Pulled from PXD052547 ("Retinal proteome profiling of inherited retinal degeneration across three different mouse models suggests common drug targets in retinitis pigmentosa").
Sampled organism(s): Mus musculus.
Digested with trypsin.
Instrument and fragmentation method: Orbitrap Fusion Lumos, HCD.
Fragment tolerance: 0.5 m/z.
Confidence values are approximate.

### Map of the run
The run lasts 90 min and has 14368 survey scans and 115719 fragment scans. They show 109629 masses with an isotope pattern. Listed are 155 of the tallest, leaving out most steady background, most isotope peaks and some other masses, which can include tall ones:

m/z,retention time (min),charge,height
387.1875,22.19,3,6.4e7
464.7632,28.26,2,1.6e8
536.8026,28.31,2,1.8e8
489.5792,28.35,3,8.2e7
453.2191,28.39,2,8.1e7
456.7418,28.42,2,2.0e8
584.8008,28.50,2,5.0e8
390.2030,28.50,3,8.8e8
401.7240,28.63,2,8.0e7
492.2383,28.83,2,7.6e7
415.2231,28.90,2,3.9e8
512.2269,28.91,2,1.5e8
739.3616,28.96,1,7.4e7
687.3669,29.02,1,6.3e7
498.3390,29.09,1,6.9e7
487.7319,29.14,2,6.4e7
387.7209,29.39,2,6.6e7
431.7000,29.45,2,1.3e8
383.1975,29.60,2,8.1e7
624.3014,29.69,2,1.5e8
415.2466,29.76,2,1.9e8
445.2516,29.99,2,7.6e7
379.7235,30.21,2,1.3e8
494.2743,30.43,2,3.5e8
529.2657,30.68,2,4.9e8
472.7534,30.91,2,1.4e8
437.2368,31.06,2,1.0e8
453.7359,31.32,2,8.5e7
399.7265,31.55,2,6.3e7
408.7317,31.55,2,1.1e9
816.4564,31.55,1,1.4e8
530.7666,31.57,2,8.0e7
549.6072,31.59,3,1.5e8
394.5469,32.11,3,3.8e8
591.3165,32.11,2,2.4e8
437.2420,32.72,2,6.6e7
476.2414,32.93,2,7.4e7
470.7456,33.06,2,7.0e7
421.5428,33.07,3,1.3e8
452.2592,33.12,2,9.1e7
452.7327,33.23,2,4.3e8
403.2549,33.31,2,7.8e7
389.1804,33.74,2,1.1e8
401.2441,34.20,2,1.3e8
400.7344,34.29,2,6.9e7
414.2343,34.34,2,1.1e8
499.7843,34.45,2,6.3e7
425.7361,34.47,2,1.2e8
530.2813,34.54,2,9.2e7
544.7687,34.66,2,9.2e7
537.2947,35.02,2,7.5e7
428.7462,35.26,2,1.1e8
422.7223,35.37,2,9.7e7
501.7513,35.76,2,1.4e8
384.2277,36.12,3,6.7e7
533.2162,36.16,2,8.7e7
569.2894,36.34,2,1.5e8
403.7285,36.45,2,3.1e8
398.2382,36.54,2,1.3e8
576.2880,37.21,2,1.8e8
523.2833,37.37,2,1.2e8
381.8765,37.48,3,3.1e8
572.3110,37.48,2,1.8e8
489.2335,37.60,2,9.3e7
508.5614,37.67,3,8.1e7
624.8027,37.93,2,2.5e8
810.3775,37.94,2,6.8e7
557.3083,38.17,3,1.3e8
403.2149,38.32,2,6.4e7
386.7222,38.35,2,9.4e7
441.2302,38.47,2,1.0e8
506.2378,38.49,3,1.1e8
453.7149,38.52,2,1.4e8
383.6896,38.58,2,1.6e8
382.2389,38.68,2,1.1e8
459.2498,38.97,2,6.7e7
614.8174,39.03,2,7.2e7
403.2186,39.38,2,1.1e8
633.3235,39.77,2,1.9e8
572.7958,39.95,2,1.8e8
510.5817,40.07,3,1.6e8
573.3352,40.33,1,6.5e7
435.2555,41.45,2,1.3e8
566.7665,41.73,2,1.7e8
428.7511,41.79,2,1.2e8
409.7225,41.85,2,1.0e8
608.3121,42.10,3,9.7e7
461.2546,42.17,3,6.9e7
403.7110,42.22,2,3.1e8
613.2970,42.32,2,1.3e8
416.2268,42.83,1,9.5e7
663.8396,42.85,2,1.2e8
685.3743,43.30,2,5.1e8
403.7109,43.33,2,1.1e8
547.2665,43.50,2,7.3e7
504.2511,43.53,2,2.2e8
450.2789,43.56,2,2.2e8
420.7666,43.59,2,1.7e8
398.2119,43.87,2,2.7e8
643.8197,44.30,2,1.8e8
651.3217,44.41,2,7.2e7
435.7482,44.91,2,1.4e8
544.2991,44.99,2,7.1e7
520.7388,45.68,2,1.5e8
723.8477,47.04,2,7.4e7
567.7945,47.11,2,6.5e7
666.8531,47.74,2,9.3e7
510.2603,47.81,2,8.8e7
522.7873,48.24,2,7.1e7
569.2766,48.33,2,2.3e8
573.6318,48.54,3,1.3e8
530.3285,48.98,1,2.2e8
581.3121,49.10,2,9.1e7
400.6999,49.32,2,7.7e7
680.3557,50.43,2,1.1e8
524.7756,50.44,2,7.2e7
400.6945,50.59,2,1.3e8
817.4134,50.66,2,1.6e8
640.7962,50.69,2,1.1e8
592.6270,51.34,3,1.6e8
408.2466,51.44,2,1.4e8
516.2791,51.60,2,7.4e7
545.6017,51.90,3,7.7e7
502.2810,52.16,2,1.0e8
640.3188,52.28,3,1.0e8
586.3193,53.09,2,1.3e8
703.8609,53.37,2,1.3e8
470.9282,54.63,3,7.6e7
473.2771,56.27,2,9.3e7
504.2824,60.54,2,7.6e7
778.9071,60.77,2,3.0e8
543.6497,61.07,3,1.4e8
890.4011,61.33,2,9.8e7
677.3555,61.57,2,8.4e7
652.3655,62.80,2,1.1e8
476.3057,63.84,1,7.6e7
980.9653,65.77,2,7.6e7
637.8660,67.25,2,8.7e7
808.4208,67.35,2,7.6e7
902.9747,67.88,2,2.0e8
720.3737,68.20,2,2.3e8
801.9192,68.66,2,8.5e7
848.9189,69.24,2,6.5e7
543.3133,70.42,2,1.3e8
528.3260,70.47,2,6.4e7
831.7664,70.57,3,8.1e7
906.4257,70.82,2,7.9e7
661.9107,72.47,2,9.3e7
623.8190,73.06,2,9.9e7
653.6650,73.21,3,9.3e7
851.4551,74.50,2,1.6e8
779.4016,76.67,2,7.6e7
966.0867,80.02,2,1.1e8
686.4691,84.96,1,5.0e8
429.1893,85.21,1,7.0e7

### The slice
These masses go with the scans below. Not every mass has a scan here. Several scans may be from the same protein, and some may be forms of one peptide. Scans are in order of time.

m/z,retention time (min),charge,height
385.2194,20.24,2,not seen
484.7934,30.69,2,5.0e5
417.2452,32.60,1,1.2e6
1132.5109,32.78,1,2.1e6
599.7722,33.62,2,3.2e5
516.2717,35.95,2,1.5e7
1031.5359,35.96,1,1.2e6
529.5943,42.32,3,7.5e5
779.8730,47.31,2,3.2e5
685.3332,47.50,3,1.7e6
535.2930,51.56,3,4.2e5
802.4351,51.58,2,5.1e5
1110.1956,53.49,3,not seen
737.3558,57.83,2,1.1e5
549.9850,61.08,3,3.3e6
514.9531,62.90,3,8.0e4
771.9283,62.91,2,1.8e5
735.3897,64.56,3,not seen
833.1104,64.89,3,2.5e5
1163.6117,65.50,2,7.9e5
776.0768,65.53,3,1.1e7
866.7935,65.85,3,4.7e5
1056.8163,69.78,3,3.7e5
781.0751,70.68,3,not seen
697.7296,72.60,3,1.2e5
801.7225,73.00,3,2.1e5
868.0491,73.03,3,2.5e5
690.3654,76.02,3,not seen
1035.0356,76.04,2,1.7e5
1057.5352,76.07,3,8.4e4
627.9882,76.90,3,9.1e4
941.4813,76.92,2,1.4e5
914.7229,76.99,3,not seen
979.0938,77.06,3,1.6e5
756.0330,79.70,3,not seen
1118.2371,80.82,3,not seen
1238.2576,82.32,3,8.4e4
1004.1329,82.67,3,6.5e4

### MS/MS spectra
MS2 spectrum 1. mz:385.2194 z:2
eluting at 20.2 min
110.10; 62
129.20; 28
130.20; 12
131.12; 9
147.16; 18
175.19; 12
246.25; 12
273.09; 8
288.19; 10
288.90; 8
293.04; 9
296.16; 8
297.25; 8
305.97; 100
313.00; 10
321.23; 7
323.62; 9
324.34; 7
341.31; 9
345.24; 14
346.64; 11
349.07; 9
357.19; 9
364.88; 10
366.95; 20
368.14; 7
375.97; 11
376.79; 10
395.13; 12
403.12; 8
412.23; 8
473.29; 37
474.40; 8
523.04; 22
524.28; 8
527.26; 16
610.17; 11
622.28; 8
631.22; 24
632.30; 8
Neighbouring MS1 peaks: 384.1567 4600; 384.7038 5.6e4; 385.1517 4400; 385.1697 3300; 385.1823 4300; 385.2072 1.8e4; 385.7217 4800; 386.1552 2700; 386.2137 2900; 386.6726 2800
Call: KNPPSAR (0.90)
Labelled peaks: 175.19 -> y1; 246.25 -> y2; 527.26 -> y5; 321.23 -> y6²⁺; 412.23 -> y4-H2O

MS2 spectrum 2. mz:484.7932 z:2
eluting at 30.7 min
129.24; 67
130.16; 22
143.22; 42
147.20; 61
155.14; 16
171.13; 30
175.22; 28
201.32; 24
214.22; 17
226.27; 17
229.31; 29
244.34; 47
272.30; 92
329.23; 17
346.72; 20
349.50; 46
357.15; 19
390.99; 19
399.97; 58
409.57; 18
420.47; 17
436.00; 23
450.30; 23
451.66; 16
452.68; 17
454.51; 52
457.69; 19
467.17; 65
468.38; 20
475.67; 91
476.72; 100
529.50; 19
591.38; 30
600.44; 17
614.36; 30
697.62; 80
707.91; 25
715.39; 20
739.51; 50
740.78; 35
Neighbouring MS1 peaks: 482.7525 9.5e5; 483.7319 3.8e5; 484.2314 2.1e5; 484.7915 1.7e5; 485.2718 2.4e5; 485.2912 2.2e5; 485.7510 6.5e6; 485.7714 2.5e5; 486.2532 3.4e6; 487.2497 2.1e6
Call: GLTPVKEPK (0.99)
Labelled peaks: 147.20 -> y1; 600.44 -> y5; 697.62 -> y6; 349.50 -> y6²⁺; 399.97 -> y7²⁺; 171.13 -> b2; 272.30 -> b3; 129.24 -> y1-H2O; 226.27 -> y2-H2O; 450.30 -> b5-H2O; 143.22 -> a2; 244.34 -> y2 or a3; 475.67 -> parent-H2O²⁺; 476.72 -> parent-NH3²⁺

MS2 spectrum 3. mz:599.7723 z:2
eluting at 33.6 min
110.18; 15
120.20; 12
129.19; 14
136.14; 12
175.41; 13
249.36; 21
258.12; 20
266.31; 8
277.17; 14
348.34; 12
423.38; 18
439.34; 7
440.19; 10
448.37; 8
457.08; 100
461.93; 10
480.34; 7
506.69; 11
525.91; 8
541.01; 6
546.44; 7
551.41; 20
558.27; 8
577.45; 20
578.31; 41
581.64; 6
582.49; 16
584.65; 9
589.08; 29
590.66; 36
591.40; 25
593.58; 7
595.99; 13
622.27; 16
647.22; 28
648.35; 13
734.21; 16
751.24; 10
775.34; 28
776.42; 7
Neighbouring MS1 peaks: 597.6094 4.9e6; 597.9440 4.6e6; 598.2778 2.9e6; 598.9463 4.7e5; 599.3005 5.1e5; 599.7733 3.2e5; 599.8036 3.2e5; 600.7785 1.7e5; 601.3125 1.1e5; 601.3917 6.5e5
Call: FEK[Carbamyl]EAAEM[Oxidation]GK (0.90)
Labelled peaks: 480.34 -> y4; 551.41 -> y5; 622.27 -> y6; 751.24 -> y7; 461.93 -> y8²⁺; 277.17 -> b2; 448.37 -> b3; 577.45 -> b4; 129.19 -> y1-H2O; 249.36 -> a2; 590.66 -> parent-H2O²⁺

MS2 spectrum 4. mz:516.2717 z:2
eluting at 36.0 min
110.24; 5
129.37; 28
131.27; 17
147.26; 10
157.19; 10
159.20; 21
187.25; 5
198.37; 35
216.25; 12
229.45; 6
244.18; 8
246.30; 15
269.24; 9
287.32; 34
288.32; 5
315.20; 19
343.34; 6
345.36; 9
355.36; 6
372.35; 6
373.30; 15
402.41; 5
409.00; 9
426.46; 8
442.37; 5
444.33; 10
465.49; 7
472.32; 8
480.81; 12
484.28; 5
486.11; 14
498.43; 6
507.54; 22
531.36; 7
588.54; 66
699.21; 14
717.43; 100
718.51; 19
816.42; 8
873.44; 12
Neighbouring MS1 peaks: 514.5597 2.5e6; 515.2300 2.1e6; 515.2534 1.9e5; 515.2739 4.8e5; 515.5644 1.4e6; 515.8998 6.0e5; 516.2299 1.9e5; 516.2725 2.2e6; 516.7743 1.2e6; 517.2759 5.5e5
Call: ASGVEGADVVK (0.99)
Labelled peaks: 147.26 -> y1; 246.30 -> y2; 345.36 -> y3; 531.36 -> y5; 588.54 -> y6; 717.43 -> y7; 816.42 -> y8; 409.00 -> y8²⁺; 873.44 -> y9; 480.81 -> y10²⁺; 159.20 -> b2; 216.25 -> b3; 315.20 -> b4; 444.33 -> b5; 442.37 -> y4-H2O; 484.28 -> b6-NH3; 131.27 -> a2; 287.32 -> a4; 507.54 -> parent-H2O²⁺; 718.51 -> y7 13C

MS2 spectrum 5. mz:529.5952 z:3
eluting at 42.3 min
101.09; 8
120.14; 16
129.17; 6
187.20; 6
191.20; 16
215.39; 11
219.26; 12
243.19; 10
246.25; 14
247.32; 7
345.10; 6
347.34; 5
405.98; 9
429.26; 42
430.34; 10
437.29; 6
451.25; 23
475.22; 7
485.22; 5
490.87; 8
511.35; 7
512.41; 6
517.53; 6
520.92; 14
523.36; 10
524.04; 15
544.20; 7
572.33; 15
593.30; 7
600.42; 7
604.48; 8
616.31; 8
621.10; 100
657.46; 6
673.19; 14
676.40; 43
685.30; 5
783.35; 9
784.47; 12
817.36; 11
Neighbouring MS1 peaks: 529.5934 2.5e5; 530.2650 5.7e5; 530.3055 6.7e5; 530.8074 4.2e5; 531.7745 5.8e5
Call: AFQPYGLHGGEPGTR (0.95)
Labelled peaks: 616.31 -> y6; 673.19 -> y7; 405.98 -> y8²⁺; 490.87 -> y10²⁺; 572.33 -> y11²⁺; 621.10 -> y12²⁺; 219.26 -> b2; 347.34 -> b3; 191.20 -> a2; 524.04 -> parent-H2O³⁺; 120.14 -> imm F

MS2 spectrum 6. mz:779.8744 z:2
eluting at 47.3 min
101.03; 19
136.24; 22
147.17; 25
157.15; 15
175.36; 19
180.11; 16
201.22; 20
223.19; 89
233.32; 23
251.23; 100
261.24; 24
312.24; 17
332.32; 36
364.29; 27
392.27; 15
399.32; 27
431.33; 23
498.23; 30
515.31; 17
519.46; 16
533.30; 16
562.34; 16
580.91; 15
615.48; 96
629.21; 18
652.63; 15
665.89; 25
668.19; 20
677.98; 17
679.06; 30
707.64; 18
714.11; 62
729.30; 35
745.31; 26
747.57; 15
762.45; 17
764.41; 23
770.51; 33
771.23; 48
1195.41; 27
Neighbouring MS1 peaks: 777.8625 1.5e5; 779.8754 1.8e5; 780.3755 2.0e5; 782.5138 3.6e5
Call: SYLSESYNPSVGQK (0.99)
Labelled peaks: 147.17 -> y1; 332.32 -> y3; 431.33 -> y4; 615.48 -> y6; 729.30 -> y7; 251.23 -> b2; 364.29 -> b3; 233.32 -> b2-H2O; 562.34 -> b5-H2O; 223.19 -> a2; 771.23 -> parent-H2O²⁺; 136.24 -> imm Y

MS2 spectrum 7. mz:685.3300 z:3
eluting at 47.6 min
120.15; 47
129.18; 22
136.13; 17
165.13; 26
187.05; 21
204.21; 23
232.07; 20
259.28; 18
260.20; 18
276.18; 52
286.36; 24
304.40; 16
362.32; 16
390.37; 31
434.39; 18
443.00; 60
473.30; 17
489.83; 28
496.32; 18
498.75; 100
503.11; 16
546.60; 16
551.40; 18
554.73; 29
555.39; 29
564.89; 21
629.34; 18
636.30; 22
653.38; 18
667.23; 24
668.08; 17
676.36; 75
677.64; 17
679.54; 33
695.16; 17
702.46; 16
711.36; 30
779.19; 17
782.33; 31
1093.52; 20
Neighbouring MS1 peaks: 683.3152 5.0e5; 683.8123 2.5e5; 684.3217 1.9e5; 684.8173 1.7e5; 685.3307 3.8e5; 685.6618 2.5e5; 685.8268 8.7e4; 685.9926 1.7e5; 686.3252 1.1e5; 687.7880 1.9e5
Call: KDHADVSNQLYAC[Carbamidomethyl]YAIGK as its M+1 isotope (0.60); or KDHADVSNQ[Deamidated]LYAC[Carbamidomethyl]YAIGK (0.15); or KDHADVSN[Deamidated]QLYAC[Carbamidomethyl]YAIGK (0.15)
Labelled peaks, taking the likeliest candidate: 204.21 -> y2; 551.40 -> y5; 276.18 -> y5²⁺; 711.36 -> y6; 782.33 -> y7; 473.30 -> y8²⁺; 434.39 -> b8²⁺; 554.73 -> b10²⁺; 129.18 -> y1-H2O; 187.05 -> y2-NH3; 136.13 -> imm Y

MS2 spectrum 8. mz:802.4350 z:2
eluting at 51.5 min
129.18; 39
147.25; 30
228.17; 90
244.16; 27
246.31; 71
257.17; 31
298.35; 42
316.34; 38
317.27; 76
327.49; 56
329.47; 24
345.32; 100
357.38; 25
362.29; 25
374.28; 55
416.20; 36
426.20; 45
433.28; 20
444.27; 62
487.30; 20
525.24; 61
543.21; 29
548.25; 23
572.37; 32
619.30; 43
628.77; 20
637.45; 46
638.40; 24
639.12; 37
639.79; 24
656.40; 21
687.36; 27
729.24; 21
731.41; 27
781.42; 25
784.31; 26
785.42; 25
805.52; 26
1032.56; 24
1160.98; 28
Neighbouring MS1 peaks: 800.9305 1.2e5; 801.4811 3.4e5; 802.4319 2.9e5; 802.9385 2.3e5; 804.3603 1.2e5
Call: TSGVVQGVASVAEK[Carbamyl]TK (0.85)
Labelled peaks: 147.25 -> y1; 548.25 -> y4; 619.30 -> y5; 805.52 -> y7; 1032.56 -> y10; 1160.98 -> y11; 246.31 -> b3; 345.32 -> b4; 444.27 -> b5; 572.37 -> b6; 129.18 -> y1-H2O; 228.17 -> b3-H2O; 426.20 -> b5-H2O; 781.42 -> b9-H2O; 317.27 -> a4

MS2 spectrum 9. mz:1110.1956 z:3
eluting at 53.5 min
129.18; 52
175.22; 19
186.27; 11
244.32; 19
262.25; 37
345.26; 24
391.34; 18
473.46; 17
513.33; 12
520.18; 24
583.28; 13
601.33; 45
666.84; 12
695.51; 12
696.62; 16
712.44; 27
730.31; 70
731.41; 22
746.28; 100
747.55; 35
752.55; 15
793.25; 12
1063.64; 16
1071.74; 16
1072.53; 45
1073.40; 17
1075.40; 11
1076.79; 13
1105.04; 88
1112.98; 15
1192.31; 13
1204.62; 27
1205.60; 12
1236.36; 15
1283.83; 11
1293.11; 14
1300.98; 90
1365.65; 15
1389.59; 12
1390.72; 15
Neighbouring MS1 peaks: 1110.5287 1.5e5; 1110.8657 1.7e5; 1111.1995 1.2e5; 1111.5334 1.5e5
Call: RSLLEM[Oxidation]YADFM[Oxidation]SHPDLFIGITNGATPEDR (0.45)
Labelled peaks: 175.22 -> y1; 1390.72 -> y13; 752.55 -> y14²⁺; 1365.65 -> y24²⁺; 244.32 -> b2; 746.28 -> b6; 1389.59 -> b11; 695.51 -> b11²⁺; 1293.11 -> b22²⁺; 129.18 -> a1; 1283.83 -> b22-H2O²⁺ or y23-NH3²⁺

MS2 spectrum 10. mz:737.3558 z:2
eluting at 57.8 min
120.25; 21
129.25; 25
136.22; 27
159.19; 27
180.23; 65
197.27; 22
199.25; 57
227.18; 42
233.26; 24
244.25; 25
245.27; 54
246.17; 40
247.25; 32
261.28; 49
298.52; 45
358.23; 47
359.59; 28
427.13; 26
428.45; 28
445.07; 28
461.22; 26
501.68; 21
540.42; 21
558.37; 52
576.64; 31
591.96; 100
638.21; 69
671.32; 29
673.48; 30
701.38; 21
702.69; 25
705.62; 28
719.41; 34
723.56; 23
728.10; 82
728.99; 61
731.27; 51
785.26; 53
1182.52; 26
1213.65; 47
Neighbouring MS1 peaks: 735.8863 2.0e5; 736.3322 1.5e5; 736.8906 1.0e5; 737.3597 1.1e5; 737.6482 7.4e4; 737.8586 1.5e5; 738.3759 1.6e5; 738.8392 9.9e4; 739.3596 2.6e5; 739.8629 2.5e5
Call: LM[Oxidation]TTILFSSEC[Carbamidomethyl]R (0.90)
Labelled peaks: 638.21 -> y5; 785.26 -> y6; 1213.65 -> y10; 261.28 -> b2; 445.07 -> b4-H2O; 558.37 -> b5-H2O; 671.32 -> b6-H2O; 233.26 -> a2; 728.10 -> parent-H2O²⁺; 120.25 -> imm F

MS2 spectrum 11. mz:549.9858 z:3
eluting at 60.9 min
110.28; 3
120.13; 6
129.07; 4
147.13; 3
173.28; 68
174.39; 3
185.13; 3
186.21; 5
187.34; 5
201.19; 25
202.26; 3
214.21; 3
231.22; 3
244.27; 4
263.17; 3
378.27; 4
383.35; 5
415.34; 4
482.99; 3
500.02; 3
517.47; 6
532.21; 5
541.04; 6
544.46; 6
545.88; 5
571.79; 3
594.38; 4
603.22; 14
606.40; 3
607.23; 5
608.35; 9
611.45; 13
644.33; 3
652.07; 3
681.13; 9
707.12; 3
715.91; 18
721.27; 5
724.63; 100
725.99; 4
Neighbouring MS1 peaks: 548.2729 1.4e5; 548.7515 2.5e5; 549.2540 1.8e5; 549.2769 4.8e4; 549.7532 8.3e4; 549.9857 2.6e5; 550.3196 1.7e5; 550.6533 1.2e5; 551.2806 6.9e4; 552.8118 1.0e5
Call: TVSGVNGPLVILDHVK (0.99)
Labelled peaks: 147.13 -> y1; 383.35 -> y3; 611.45 -> y5; 517.47 -> y9²⁺; 545.88 -> y10²⁺; 603.22 -> y11²⁺; 681.13 -> y13²⁺; 201.19 -> b2; 173.28 -> a2; 715.91 -> y14-H2O²⁺ or y14-NH3²⁺; 724.63 -> y6 or y14²⁺; 110.28 -> imm H

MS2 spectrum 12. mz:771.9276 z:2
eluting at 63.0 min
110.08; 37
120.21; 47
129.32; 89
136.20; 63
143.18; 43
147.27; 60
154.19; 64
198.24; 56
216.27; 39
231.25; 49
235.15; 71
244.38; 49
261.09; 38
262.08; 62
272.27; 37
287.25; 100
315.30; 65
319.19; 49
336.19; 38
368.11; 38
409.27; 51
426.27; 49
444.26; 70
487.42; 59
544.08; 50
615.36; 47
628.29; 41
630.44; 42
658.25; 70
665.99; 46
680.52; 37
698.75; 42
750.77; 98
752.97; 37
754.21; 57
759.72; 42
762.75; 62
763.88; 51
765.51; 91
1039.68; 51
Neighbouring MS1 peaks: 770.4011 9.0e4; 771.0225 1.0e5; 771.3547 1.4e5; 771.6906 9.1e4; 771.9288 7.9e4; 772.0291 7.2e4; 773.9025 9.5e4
Relative to scan 4, this peptide measures about 511.31 Da heavier. The peaks in common include that scan's b3, b4, b5 and y1.
Call: ASGVEGADVVK[Carbamyl]LLNK (0.85)
Labelled peaks: 147.27 -> y1; 261.09 -> y2; 487.42 -> y4; 658.25 -> y5; 216.27 -> b3; 315.30 -> b4; 444.26 -> b5; 198.24 -> b3-H2O; 426.27 -> b5-H2O; 762.75 -> parent-H2O²⁺

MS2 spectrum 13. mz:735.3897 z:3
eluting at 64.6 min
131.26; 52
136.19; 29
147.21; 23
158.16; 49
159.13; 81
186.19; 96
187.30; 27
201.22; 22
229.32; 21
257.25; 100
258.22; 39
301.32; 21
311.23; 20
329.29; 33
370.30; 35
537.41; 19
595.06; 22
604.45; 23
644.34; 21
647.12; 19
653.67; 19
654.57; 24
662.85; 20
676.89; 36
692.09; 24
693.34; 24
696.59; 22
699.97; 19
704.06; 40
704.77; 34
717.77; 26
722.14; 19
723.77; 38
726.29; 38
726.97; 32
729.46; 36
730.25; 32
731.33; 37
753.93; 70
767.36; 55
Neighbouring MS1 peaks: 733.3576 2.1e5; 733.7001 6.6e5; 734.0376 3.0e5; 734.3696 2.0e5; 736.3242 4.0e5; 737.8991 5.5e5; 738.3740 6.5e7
Call: NAALNTIVTVYNVHGDQVFK as its M+1 isotope (0.60); or NAALNTIVTVYN[Deamidated]VHGDQVFK (0.10)
Labelled peaks, taking the likeliest candidate: 147.21 -> y1; 653.67 -> y11²⁺; 704.06 -> y12²⁺; 186.19 -> b2; 257.25 -> b3; 370.30 -> b4; 595.06 -> y10-H2O²⁺; 158.16 -> a2; 229.32 -> a3; 729.46 -> parent-H2O³⁺; 136.19 -> imm Y

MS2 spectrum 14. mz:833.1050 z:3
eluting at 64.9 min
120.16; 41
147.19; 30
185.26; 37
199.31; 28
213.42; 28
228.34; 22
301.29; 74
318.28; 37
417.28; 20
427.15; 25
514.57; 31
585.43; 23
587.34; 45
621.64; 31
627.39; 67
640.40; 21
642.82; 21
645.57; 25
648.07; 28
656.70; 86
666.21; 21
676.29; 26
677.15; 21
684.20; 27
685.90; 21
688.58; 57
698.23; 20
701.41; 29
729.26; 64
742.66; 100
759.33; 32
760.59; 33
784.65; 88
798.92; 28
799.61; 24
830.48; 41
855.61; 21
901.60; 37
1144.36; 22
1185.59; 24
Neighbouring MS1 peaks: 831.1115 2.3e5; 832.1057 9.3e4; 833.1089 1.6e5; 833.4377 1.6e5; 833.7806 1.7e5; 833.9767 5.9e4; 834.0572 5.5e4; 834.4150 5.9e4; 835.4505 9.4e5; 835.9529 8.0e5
Call: EQASHLGGAVFSGAGNIAAATGLVK[Carbamyl]K (0.40)
Labelled peaks: 147.19 -> y1; 318.28 -> y2; 417.28 -> y3; 587.34 -> y5; 688.58 -> y6; 759.33 -> y7; 830.48 -> y8; 901.60 -> y9; 1185.59 -> y12; 666.21 -> b6; 621.64 -> b13²⁺; 656.70 -> b14²⁺; 742.66 -> b16²⁺; 798.92 -> b17²⁺; 784.65 -> b25³⁺; 648.07 -> b14-H2O²⁺; 676.29 -> b15-H2O²⁺; 301.29 -> a3; 120.16 -> imm F

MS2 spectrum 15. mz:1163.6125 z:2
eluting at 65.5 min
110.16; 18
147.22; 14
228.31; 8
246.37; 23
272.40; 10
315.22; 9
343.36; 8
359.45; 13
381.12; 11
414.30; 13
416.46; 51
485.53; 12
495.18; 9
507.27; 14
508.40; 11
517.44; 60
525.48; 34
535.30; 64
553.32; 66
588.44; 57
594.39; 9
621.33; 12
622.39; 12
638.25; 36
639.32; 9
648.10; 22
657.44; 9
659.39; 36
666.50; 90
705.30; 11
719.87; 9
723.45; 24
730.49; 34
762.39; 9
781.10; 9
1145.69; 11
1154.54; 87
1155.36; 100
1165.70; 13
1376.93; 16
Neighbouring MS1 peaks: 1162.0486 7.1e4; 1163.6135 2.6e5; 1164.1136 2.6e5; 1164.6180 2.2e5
Call: EQASHLGGAVFSGAGNIAAATGLVK (0.99)
Labelled peaks: 147.22 -> y1; 246.37 -> y2; 359.45 -> y3; 416.46 -> y4; 517.44 -> y5; 588.44 -> y6; 659.39 -> y7; 730.49 -> y8; 1376.93 -> y15; 553.32 -> b5; 666.50 -> b6; 723.45 -> b7; 621.33 -> b13²⁺; 228.31 -> y2-H2O; 535.30 -> b5-H2O; 705.30 -> b7-H2O; 762.39 -> b8-H2O; 1154.54 -> parent-H2O²⁺; 110.16 -> imm H

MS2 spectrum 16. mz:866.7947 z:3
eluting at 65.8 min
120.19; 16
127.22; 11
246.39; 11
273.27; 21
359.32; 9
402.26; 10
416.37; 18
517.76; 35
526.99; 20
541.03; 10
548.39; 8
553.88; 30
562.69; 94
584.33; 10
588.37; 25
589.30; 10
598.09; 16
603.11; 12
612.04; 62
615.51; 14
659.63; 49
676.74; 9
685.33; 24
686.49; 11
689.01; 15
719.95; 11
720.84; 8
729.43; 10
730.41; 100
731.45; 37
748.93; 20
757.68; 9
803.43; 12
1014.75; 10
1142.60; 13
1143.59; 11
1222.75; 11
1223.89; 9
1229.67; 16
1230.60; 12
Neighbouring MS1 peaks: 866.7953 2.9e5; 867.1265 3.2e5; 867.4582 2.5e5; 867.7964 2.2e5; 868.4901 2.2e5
Compared with scan 15, the neutral mass is about 272.15 Da heavier. Shared peaks include scan 15's y2, y3, y4, y6, y7 and y8. Shifted by that mass, divided by the ion's charge: that scan's b13²⁺ to 757.68 (b15²⁺ here).
Call: TK[Carbamyl]EQASHLGGAVFSGAGNIAAATGLVK (0.85)
Labelled peaks: 246.39 -> y2; 359.32 -> y3; 416.37 -> y4; 588.37 -> y6; 659.63 -> y7; 730.41 -> y8; 1014.75 -> y11; 1142.60 -> y13; 1229.67 -> y14; 615.51 -> y14²⁺; 689.01 -> y15²⁺; 273.27 -> b2; 402.26 -> b3; 526.99 -> b10²⁺; 562.69 -> b11²⁺; 1222.75 -> b12; 612.04 -> b12²⁺; 685.33 -> b13²⁺; 757.68 -> b15²⁺; 548.39 -> b17³⁺; 584.33 -> b5-NH3; 719.95 -> b14-H2O²⁺; 517.76 -> y5 or b10-H2O²⁺; 120.19 -> imm F; 589.30 -> y6 13C; 731.45 -> y8 13C; 1143.59 -> y13 13C; 1223.89 -> b12 13C; 1230.60 -> y14 13C

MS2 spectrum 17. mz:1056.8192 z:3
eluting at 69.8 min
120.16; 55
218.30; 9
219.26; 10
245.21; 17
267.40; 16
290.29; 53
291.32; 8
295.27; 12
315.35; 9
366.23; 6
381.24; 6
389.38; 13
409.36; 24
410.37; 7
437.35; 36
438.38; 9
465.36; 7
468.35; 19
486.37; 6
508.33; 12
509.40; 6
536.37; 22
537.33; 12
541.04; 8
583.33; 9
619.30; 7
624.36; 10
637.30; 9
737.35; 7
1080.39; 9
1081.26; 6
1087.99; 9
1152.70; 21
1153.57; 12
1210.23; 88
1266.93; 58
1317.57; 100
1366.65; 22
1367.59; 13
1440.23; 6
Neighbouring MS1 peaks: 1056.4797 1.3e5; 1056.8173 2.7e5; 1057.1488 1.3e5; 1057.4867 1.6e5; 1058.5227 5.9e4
Call: AAFFVTLDESEQ[Deamidated]GYREEDPEASIDSYAK (0.30)
Labelled peaks: 218.30 -> y2; 381.24 -> y3; 468.35 -> y4; 583.33 -> y5; 1080.39 -> y10; 541.04 -> y10²⁺; 1087.99 -> y19²⁺; 1152.70 -> y20²⁺; 1210.23 -> y21²⁺; 1266.93 -> y22²⁺; 1366.65 -> y24²⁺; 1440.23 -> y25²⁺; 290.29 -> b3; 437.35 -> b4; 219.26 -> b4²⁺; 536.37 -> b5; 637.30 -> b6; 619.30 -> b6-H2O; 409.36 -> a4; 508.33 -> a5; 120.16 -> imm F; 438.38 -> b4 13C; 1081.26 -> y10 13C

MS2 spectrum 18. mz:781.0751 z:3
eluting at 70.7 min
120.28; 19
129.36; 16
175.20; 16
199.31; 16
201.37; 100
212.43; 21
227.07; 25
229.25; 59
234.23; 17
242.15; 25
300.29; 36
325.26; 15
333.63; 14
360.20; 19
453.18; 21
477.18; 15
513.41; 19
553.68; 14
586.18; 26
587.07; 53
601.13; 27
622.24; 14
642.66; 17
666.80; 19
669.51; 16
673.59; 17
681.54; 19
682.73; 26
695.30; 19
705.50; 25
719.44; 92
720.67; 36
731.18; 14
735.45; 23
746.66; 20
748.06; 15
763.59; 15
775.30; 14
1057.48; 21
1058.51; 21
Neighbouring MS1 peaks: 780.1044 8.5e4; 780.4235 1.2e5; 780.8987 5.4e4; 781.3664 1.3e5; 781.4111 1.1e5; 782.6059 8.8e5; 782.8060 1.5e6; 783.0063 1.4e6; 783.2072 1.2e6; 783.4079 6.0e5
Call: LQQADIEATLSPNLQPLGNYR (0.90)
Labelled peaks: 175.20 -> y1; 622.24 -> y5; 719.44 -> y6; 360.20 -> y6²⁺; 242.15 -> b2; 669.51 -> b6; 748.06 -> b14²⁺; 1057.48 -> y9-NH3; 763.59 -> y14-H2O²⁺; 586.18 -> y10²⁺ or b11²⁺; 775.30 -> parent-H2O³⁺

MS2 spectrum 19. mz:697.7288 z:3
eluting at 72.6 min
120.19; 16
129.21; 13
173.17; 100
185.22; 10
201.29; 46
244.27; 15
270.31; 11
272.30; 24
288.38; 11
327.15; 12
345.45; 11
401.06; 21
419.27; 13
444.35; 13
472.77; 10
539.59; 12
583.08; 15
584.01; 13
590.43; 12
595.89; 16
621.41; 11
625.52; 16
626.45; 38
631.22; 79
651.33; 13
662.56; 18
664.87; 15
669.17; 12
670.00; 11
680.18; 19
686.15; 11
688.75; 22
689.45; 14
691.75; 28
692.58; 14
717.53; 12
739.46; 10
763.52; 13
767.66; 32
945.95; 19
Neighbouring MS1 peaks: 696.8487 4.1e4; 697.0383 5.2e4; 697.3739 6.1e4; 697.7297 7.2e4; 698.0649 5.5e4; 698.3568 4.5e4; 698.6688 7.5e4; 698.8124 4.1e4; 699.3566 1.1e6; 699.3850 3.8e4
Against scan 11, the neutral mass is about 443.23 Da heavier. Shared peaks include scan 11's b2. Shifted by that mass, divided by the ion's charge: scan 11's y1 to 590.43 (y4 here), y10²⁺ to 767.66 (y13²⁺ here).
Call: TVSGVNGPLVILDHVK[Carbamyl]FPR (0.90)
Labelled peaks: 272.30 -> y2; 419.27 -> y3; 590.43 -> y4; 689.45 -> y5; 767.66 -> y13²⁺; 631.22 -> y17³⁺; 201.29 -> b2; 288.38 -> b3; 444.35 -> b5; 270.31 -> b3-H2O; 173.17 -> a2; 345.45 -> y5²⁺ or b4; 120.19 -> imm F

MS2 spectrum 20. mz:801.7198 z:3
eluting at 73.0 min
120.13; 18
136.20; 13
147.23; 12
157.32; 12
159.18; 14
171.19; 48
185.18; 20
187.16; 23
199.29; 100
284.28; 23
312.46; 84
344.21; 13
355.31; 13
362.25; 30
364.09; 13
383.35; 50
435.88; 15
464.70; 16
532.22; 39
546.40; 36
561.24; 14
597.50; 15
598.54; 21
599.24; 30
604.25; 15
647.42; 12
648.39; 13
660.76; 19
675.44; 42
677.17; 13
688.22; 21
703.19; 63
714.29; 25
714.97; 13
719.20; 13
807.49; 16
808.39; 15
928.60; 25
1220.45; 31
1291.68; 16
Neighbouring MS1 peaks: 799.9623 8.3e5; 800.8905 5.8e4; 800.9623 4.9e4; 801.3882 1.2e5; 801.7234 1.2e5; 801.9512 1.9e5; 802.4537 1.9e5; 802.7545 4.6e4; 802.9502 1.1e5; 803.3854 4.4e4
Call: SVDETTQAM[Oxidation]AFDGIIFQGQSLK as its M+1 isotope (0.55); or SVDETTQ[Deamidated]AM[Oxidation]AFDGIIFQGQSLK (0.10); or SVDETTQAM[Oxidation]AFDGIIFQ[Deamidated]GQSLK (0.05)
Labelled peaks, taking the likeliest candidate: 147.23 -> y1; 807.49 -> y7; 677.17 -> y12²⁺; 187.16 -> b2; 532.22 -> b5; 599.24 -> b11²⁺; 159.18 -> a2; 120.13 -> imm F

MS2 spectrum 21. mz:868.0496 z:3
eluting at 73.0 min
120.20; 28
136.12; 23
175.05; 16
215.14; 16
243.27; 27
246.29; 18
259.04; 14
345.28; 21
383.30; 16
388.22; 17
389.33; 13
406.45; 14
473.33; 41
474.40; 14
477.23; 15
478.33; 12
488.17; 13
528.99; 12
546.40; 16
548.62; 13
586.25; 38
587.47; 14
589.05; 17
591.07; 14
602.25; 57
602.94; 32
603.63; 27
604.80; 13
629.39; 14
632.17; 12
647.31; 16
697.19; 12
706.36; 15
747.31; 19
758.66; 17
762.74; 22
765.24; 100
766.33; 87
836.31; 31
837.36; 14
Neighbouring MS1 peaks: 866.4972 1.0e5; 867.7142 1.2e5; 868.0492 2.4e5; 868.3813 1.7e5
Call: EEFASTC[Carbamidomethyl]PDDEEIELAYEQVAR as its M+1 isotope (0.90)
Labelled peaks: 175.05 -> y1; 246.29 -> y2; 345.28 -> y3; 473.33 -> y4; 602.25 -> y5; 765.24 -> y6; 383.30 -> y6²⁺; 836.31 -> y7; 259.04 -> b2; 477.23 -> b4; 762.74 -> b13²⁺; 747.31 -> y6-H2O; 388.22 -> b3-H2O; 647.31 -> b6-H2O; 632.17 -> b11-H2O²⁺; 120.20 -> imm F; 136.12 -> imm Y; 474.40 -> y4 13C; 837.36 -> y7 13C

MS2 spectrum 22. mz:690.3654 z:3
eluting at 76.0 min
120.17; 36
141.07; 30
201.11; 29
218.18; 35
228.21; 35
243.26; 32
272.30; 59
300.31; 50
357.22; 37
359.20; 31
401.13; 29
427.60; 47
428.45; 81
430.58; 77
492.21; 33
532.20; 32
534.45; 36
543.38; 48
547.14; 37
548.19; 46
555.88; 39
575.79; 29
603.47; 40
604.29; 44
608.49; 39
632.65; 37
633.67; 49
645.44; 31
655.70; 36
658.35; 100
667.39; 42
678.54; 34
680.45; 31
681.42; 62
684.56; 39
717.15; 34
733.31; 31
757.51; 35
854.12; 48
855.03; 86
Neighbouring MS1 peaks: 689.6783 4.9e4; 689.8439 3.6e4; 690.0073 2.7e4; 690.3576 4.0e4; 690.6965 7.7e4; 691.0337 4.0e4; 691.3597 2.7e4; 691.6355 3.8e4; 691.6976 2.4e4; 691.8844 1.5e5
Call: GC[Carbamidomethyl]TGDLLEIQQPVDLAALR (0.99)
Labelled peaks: 359.20 -> y3; 543.38 -> y5; 658.35 -> y6; 757.51 -> y7; 492.21 -> y9²⁺; 555.88 -> y10²⁺; 733.31 -> y13²⁺; 218.18 -> b2; 604.29 -> b6; 608.49 -> b11²⁺; 201.11 -> b2-NH3; 684.56 -> parent-H2O³⁺

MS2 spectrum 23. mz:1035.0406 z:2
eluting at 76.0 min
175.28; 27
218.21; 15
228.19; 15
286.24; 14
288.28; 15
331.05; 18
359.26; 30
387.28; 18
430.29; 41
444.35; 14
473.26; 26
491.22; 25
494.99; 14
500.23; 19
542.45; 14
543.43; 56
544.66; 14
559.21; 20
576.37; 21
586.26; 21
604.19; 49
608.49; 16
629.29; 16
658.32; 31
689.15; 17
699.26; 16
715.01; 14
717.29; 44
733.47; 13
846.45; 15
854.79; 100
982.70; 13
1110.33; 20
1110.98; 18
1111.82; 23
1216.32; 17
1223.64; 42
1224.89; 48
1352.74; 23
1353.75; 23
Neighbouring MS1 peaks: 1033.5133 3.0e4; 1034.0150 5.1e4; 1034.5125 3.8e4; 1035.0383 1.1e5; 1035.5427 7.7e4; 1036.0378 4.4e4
The same neutral mass as scan 22, at another charge and at about the same time. The peaks in common include that scan's b2, b6, y3, y5, y6 and y13²⁺.
Call: GC[Carbamidomethyl]TGDLLEIQQPVDLAALR (0.99)
Labelled peaks: 175.28 -> y1; 288.28 -> y2; 359.26 -> y3; 430.29 -> y4; 543.43 -> y5; 658.32 -> y6; 854.79 -> y8; 982.70 -> y9; 1223.64 -> y11; 1352.74 -> y12; 733.47 -> y13²⁺; 218.21 -> b2; 491.22 -> b5; 604.19 -> b6; 717.29 -> b7; 846.45 -> b8; 473.26 -> b5-H2O; 586.26 -> b6-H2O; 699.26 -> b7-H2O; 576.37 -> a6; 1353.75 -> y12 13C

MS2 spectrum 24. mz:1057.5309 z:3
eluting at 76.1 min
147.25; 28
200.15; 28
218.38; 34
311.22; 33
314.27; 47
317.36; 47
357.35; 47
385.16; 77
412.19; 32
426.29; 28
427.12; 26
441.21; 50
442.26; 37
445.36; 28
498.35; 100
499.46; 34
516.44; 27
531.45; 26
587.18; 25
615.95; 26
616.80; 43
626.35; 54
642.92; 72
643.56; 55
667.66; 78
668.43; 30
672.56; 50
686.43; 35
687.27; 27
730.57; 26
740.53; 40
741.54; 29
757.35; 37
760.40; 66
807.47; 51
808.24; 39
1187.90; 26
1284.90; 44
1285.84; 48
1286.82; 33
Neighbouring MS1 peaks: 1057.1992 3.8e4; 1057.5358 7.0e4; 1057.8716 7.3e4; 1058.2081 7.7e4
Call: ANQAIQMAC[Carbamidomethyl]QNLVDPGSSPSQ[Deamidated]VLSAATIVAK (0.45); or ANQAIQMAC[Carbamidomethyl]QN[Deamidated]LVDPGSSPSQVLSAATIVAK (0.10); or ANQAIQMAC[Carbamidomethyl]QNLVDPGSSPSQVLSAATIVAK as its M+1 isotope (0.10); or ANQAIQMAC[Carbamidomethyl]Q[Deamidated]NLVDPGSSPSQVLSAATIVAK (0.05)
Labelled peaks, taking the likeliest candidate: 147.25 -> y1; 218.38 -> y2; 317.36 -> y3; 531.45 -> y5; 760.40 -> y8; 1285.84 -> y13; 643.56 -> y13²⁺; 730.57 -> y15²⁺; 807.47 -> y17²⁺; 314.27 -> b3; 385.16 -> b4; 498.35 -> b5; 626.35 -> b6; 757.35 -> b7; 615.95 -> b11²⁺; 200.15 -> y2-H2O; 499.46 -> b5 13C; 1286.82 -> y13 13C

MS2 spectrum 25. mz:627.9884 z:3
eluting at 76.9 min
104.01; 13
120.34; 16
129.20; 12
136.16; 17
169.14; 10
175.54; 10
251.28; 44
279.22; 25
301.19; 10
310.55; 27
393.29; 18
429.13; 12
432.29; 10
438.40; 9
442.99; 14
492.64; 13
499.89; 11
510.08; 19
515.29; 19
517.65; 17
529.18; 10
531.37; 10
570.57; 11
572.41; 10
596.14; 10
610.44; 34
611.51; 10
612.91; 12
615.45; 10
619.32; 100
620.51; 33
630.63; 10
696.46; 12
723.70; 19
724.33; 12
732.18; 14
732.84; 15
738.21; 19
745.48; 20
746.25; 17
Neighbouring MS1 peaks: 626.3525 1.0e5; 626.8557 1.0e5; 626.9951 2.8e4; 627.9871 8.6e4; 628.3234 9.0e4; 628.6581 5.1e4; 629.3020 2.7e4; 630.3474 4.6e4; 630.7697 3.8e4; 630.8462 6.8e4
Call: DYNPTASVK[Carbamyl]MLPTFVR (0.85)
Labelled peaks: 619.32 -> y5; 310.55 -> y5²⁺; 610.44 -> y10²⁺; 745.48 -> y13²⁺; 279.22 -> b2; 393.29 -> b3; 251.28 -> a2; 104.01 -> imm M; 120.34 -> imm F; 136.16 -> imm Y; 620.51 -> y5 13C

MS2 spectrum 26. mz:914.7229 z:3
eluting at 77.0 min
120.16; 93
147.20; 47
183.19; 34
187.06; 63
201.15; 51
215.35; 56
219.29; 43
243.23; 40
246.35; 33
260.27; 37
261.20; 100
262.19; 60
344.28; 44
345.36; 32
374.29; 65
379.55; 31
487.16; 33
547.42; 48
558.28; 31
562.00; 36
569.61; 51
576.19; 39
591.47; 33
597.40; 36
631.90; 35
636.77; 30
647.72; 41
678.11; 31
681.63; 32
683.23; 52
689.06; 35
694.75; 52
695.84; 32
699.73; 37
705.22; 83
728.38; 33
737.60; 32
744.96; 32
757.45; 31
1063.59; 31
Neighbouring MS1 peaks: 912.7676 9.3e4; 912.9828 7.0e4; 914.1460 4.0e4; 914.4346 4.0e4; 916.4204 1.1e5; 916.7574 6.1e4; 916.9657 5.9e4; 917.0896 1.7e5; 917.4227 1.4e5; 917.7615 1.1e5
Call: GNC[Carbamidomethyl]EDEPMDSTVEDAVDGDFALINK as its M+1 isotope (0.85)
Labelled peaks: 147.20 -> y1; 261.20 -> y2; 374.29 -> y3; 558.28 -> y5; 576.19 -> b5; 705.22 -> b6; 120.16 -> imm F

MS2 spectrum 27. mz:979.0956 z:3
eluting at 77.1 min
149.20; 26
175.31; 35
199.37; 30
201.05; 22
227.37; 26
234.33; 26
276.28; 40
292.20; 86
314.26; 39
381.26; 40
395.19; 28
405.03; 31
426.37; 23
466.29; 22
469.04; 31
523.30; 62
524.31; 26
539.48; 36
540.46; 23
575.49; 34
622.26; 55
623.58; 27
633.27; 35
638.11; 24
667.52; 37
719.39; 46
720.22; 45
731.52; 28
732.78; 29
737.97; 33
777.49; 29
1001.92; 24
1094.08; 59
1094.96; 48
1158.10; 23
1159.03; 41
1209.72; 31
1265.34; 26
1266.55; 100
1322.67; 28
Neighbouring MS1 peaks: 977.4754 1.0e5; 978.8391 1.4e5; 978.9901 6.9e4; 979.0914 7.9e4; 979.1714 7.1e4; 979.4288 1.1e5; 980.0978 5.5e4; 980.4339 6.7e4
Call: MC[Carbamidomethyl]INTEWGAFGDDGSLEDIRTEFDR as its M+1 isotope (0.50)
Labelled peaks: 175.31 -> y1; 667.52 -> y5; 469.04 -> y7²⁺; 719.39 -> y12²⁺; 1158.10 -> y20²⁺; 292.20 -> b2; 731.52 -> b6-H2O

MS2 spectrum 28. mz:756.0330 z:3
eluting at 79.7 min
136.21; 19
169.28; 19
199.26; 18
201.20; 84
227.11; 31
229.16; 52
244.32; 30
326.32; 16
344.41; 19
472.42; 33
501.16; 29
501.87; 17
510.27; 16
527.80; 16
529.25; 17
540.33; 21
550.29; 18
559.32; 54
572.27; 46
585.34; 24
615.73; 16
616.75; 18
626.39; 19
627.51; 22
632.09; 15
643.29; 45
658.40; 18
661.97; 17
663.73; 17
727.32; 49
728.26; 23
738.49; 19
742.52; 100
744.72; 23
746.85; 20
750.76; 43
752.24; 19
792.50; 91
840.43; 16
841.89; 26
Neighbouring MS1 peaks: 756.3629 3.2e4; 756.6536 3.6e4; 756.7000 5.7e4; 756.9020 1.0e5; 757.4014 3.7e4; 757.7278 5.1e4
Call: DLDQLVEMANYYALSHQQK (0.99)
Labelled peaks: 540.33 -> y4; 627.51 -> y5; 626.39 -> y10²⁺; 661.97 -> y11²⁺; 727.32 -> y12²⁺; 841.89 -> y14²⁺; 229.16 -> b2; 344.41 -> b3; 472.42 -> b4; 585.34 -> b5; 326.32 -> b3-H2O; 201.20 -> a2; 136.21 -> imm Y

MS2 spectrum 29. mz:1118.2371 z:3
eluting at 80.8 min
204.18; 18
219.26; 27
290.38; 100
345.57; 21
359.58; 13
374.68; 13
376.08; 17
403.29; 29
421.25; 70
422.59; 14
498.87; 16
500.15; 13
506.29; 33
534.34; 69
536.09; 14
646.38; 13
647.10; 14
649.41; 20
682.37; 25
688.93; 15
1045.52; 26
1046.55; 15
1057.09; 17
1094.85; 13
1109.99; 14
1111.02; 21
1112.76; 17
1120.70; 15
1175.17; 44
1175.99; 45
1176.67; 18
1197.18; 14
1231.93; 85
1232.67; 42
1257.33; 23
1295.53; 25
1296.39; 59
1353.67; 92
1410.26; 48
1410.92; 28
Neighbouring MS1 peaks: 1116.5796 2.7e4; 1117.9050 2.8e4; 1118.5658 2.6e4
Call: AFAMIIDKLEEDISSSMTN[Deamidated]STAASRPPVTLR (0.35)
Labelled peaks: 682.37 -> y6; 498.87 -> y9²⁺; 1111.02 -> y21²⁺; 1175.99 -> y22²⁺; 1231.93 -> y23²⁺; 1296.39 -> y24²⁺; 1353.67 -> y25²⁺; 1410.26 -> y26²⁺; 1094.85 -> y30³⁺; 219.26 -> b2; 290.38 -> b3; 421.25 -> b4; 534.34 -> b5; 688.93 -> b12²⁺; 403.29 -> b4-H2O; 506.29 -> a5

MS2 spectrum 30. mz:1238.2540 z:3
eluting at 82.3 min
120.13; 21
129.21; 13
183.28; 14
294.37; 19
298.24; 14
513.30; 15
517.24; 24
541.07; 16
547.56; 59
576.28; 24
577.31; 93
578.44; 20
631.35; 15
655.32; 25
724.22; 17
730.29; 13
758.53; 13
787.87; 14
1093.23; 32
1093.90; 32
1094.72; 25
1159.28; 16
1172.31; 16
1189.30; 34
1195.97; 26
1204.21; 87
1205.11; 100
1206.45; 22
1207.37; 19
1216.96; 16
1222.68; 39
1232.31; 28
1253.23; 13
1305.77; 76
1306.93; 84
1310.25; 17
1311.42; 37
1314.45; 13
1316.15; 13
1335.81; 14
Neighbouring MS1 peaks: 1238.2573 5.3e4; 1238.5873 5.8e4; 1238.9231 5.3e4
Call: KIGYNPDTVAFVPISGWN[Deamidated]GDNMLEPSANM[Oxidation]PWFK (0.50); or KIGYNPDTVAFVPISGWNGDNMLEPSANM[Oxidation]PWFK as its M+1 isotope (0.20); or KIGYNPDTVAFVPISGWNGDN[Deamidated]MLEPSANM[Oxidation]PWFK (0.05)
Labelled peaks, taking the likeliest candidate: 294.37 -> y2; 577.31 -> y4; 724.22 -> y5; 1093.23 -> y9; 547.56 -> y9²⁺; 1222.68 -> y10; 1335.81 -> y11; 1204.21 -> y21²⁺; 576.28 -> b5; 1206.45 -> b11; 1305.77 -> b12; 758.53 -> b14²⁺; 1189.30 -> b22²⁺; 129.21 -> y1-H2O; 655.32 -> b6-H2O; 1232.31 -> parent-H2O³⁺; 120.13 -> imm F; 578.44 -> y4 13C; 1207.37 -> b11 13C

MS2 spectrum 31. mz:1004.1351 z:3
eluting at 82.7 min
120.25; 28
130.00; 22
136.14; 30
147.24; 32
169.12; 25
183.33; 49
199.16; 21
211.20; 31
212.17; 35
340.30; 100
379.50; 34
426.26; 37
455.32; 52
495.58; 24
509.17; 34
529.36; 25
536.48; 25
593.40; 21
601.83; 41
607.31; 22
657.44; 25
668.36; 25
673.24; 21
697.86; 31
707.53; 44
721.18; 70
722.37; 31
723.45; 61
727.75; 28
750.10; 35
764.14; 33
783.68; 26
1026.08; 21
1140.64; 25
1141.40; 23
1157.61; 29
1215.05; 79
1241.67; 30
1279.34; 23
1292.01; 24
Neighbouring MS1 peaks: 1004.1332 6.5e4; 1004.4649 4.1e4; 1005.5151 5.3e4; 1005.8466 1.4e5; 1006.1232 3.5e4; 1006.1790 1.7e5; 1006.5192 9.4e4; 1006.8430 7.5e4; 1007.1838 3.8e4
Call: no confident match

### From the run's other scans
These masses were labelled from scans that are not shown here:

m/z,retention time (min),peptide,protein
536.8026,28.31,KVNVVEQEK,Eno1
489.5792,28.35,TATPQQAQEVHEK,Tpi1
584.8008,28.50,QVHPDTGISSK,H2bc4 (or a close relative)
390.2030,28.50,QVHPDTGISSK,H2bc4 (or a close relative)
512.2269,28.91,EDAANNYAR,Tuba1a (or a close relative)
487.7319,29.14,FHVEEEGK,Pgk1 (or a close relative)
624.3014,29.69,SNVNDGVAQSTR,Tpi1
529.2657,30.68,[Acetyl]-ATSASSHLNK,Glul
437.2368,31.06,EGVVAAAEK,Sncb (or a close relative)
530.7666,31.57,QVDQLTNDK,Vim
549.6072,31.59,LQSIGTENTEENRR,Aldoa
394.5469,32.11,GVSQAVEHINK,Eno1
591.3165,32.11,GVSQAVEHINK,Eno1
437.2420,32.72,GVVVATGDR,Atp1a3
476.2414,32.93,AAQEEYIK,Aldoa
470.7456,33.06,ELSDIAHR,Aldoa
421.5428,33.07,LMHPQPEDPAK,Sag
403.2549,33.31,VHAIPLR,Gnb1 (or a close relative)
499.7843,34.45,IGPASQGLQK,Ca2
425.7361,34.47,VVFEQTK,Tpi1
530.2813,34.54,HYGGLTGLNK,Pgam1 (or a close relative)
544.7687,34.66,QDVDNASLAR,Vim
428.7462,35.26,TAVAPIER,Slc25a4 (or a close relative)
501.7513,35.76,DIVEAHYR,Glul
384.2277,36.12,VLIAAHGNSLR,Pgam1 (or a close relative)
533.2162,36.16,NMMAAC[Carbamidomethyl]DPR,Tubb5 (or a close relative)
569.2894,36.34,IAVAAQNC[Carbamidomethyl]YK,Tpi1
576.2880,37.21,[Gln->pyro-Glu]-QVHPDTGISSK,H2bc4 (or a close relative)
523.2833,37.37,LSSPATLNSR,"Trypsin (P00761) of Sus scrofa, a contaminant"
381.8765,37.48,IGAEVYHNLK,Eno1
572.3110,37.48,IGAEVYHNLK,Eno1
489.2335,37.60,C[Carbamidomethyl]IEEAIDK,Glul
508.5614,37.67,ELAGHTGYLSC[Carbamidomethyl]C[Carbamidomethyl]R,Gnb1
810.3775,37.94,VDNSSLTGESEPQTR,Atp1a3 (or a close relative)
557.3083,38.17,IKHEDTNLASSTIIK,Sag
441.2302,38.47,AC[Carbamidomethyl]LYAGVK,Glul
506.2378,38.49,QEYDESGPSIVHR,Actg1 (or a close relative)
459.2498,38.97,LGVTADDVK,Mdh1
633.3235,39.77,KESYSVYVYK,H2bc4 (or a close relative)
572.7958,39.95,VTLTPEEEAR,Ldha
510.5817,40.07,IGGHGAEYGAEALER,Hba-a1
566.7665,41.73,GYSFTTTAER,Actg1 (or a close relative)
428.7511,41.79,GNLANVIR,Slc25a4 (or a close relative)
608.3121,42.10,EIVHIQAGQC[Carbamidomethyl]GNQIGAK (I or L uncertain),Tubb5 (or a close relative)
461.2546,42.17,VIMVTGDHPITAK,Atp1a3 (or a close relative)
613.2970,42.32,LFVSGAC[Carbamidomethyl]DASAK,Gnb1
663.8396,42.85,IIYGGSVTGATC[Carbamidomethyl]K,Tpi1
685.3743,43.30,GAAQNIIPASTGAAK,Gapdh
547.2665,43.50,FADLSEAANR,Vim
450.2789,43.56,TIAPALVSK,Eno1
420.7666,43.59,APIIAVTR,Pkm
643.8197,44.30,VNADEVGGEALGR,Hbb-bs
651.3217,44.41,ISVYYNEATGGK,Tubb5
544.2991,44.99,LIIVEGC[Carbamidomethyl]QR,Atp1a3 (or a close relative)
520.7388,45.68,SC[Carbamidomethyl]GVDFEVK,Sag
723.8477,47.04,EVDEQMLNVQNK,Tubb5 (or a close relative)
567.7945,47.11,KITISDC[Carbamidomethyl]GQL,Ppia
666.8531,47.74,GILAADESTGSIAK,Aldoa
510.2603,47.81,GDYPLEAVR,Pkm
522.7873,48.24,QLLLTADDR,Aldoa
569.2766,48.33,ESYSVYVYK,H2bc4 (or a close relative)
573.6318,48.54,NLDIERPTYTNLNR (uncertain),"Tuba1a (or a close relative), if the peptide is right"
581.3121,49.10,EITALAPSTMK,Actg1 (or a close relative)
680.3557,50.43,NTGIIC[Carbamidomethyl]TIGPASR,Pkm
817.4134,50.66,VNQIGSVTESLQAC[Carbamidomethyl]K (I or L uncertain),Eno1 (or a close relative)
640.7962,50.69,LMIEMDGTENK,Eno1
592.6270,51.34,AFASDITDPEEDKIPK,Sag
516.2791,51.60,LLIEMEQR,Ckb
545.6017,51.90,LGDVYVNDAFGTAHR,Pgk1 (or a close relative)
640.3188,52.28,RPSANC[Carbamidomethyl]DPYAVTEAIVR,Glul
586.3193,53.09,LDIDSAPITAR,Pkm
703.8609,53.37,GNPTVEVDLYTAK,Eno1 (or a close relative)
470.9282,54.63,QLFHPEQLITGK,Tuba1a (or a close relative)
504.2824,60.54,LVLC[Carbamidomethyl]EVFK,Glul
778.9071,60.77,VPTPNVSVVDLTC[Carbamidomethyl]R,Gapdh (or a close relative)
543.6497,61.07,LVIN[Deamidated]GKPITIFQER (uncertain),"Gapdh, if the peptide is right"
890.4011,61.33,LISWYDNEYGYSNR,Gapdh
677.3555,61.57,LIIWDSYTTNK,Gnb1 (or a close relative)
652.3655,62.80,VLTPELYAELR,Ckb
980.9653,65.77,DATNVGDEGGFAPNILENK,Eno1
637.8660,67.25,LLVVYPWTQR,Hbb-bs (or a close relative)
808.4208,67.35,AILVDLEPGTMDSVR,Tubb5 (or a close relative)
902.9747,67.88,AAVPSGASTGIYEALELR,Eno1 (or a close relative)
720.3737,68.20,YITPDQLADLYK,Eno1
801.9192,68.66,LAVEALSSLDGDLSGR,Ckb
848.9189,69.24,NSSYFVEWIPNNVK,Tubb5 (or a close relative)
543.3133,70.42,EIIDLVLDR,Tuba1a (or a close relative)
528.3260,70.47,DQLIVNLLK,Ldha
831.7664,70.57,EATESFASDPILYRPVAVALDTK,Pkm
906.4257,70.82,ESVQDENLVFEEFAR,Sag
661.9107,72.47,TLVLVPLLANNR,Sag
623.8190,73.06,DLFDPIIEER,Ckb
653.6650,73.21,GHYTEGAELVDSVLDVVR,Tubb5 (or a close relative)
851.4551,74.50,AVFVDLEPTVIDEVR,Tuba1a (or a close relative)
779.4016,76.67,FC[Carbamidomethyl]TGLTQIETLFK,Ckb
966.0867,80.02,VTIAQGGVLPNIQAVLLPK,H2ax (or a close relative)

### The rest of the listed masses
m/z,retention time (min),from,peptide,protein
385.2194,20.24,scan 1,KNPPSAR,Mapre3
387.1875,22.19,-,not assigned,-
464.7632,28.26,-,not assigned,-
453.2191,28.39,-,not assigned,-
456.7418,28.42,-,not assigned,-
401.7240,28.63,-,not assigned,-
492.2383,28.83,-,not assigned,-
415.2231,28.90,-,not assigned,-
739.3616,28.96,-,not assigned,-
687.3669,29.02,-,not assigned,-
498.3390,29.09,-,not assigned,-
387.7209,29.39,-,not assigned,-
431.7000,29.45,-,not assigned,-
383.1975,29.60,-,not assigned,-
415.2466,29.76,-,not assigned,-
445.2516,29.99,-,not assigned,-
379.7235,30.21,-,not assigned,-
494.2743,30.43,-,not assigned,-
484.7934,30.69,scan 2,GLTPVKEPK,Mdm1
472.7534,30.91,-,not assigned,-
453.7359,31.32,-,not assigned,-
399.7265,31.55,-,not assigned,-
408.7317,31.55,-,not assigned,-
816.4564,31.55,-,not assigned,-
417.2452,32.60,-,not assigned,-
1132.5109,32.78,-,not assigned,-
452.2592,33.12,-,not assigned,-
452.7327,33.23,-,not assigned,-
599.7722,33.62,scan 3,FEK[Carbamyl]EAAEM[Oxidation]GK,Eef1a1 (or a close relative)
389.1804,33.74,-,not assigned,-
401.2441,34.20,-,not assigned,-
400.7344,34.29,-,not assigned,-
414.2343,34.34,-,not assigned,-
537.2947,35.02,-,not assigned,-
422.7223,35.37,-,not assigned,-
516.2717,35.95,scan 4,ASGVEGADVVK,Hk1
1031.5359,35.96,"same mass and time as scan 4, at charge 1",ASGVEGADVVK,Hk1
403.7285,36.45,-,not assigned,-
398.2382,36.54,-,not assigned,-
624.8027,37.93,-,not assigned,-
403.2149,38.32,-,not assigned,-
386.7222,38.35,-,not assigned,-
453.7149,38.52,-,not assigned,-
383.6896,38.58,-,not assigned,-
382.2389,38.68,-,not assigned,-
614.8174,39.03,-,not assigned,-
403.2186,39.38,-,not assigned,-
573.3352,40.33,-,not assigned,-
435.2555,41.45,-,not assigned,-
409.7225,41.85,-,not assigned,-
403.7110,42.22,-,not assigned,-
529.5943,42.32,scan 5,AFQPYGLHGGEPGTR,Oplah
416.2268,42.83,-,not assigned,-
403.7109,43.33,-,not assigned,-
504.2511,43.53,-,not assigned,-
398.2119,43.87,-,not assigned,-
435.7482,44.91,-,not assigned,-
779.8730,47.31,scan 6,SYLSESYNPSVGQK,Mdm1
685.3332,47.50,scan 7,KDHADVSNQLYAC[Carbamidomethyl]YAIGK as its M+1 isotope (modification uncertain),Atp6v1b2
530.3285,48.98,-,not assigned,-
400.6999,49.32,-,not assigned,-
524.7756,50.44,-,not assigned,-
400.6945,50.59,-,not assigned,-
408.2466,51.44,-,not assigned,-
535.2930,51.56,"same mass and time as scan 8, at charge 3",TSGVVQGVASVAEK[Carbamyl]TK,Sncb
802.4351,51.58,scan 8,TSGVVQGVASVAEK[Carbamyl]TK,Sncb
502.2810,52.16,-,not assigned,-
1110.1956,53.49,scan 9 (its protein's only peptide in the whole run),RSLLEM[Oxidation]YADFM[Oxidation]SHPDLFIGITNGATPEDR (only a guess),"Osbpl11, if the peptide is right (rests on one peptide)"
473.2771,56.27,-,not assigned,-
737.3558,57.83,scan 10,LM[Oxidation]TTILFSSEC[Carbamidomethyl]R,Scgb2b2
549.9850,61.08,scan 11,TVSGVNGPLVILDHVK,Atp6v1b2
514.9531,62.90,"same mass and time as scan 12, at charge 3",ASGVEGADVVK[Carbamyl]LLNK,Hk1
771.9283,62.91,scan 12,ASGVEGADVVK[Carbamyl]LLNK,Hk1
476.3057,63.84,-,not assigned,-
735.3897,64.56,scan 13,NAALNTIVTVYNVHGDQVFK as its M+1 isotope (uncertain),"Ckap5, if the peptide is right"
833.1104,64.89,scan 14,EQASHLGGAVFSGAGNIAAATGLVK[Carbamyl]K (only a guess),"Sncb, if the peptide is right"
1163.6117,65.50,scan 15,EQASHLGGAVFSGAGNIAAATGLVK,Sncb
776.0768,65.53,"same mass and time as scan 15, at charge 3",EQASHLGGAVFSGAGNIAAATGLVK,Sncb
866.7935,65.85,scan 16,TK[Carbamyl]EQASHLGGAVFSGAGNIAAATGLVK,Sncb
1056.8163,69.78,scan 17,AAFFVTLDESEQ[Deamidated]GYREEDPEASIDSYAK (only a guess),"Cpt1a, if the peptide is right"
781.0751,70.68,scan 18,LQQADIEATLSPNLQPLGNYR,Pnma8b
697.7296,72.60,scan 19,TVSGVNGPLVILDHVK[Carbamyl]FPR,Atp6v1b2
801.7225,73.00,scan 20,SVDETTQAM[Oxidation]AFDGIIFQGQSLK as its M+1 isotope (uncertain),"U2af2, if the peptide is right"
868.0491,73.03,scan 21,EEFASTC[Carbamidomethyl]PDDEEIELAYEQVAR as its M+1 isotope,Clic1
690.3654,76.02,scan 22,GC[Carbamidomethyl]TGDLLEIQQPVDLAALR,Oplah
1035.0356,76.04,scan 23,GC[Carbamidomethyl]TGDLLEIQQPVDLAALR,Oplah
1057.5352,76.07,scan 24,ANQAIQMAC[Carbamidomethyl]QNLVDPGSSPSQ[Deamidated]VLSAATIVAK (only a guess),"Tln2, if the peptide is right"
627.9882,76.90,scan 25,DYNPTASVK[Carbamyl]MLPTFVR,Hk1
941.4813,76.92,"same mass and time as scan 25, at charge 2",DYNPTASVK[Carbamyl]MLPTFVR,Hk1
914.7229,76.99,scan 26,GNC[Carbamidomethyl]EDEPMDSTVEDAVDGDFALINK as its M+1 isotope,Ate1
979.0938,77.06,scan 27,MC[Carbamidomethyl]INTEWGAFGDDGSLEDIRTEFDR as its M+1 isotope (only a guess),"Hk1, if the peptide is right"
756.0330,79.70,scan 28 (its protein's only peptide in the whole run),DLDQLVEMANYYALSHQQK,Slc8a3 (rests on one peptide)
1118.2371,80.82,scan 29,AFAMIIDKLEEDISSSMTN[Deamidated]STAASRPPVTLR (only a guess),"Pcbp2, if the peptide is right"
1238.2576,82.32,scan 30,KIGYNPDTVAFVPISGWN[Deamidated]GDNMLEPSANM[Oxidation]PWFK (only a guess),"Eef1a1, if the peptide is right"
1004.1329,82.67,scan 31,not assigned,-
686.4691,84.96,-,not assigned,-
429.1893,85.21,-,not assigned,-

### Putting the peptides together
- Scans 2 and 6: 2 peptides of Nuclear protein MDM1 (Mdm1, Q9D067). These scans cover residues 20-33 and 244-252 of its 708 residues.
- Scans 4, 12 and 25: 3 peptides of Hexokinase-1 (Hk1, P17710). These scans cover residues 110-125 and 233-247 of its 974 residues. Scan 27 may belong here too.
- Scans 5, 22 and 23: 2 peptides of 5-oxoprolinase (Oplah, Q8K010). These scans cover residues 155-173 and 1200-1214 of its 1288 residues.
- Scans 7, 11 and 19: 3 peptides of V-type proton ATPase subunit B, brain isoform (Atp6v1b2, P62814). These scans cover residues 49-67 and 413-430 of its 511 residues.
- Scans 8, 15 and 16: 3 peptides of Beta-synuclein (Sncb, Q91ZZ3). These scans cover residues 44-84 of its 133 residues. Scan 14 may belong here too.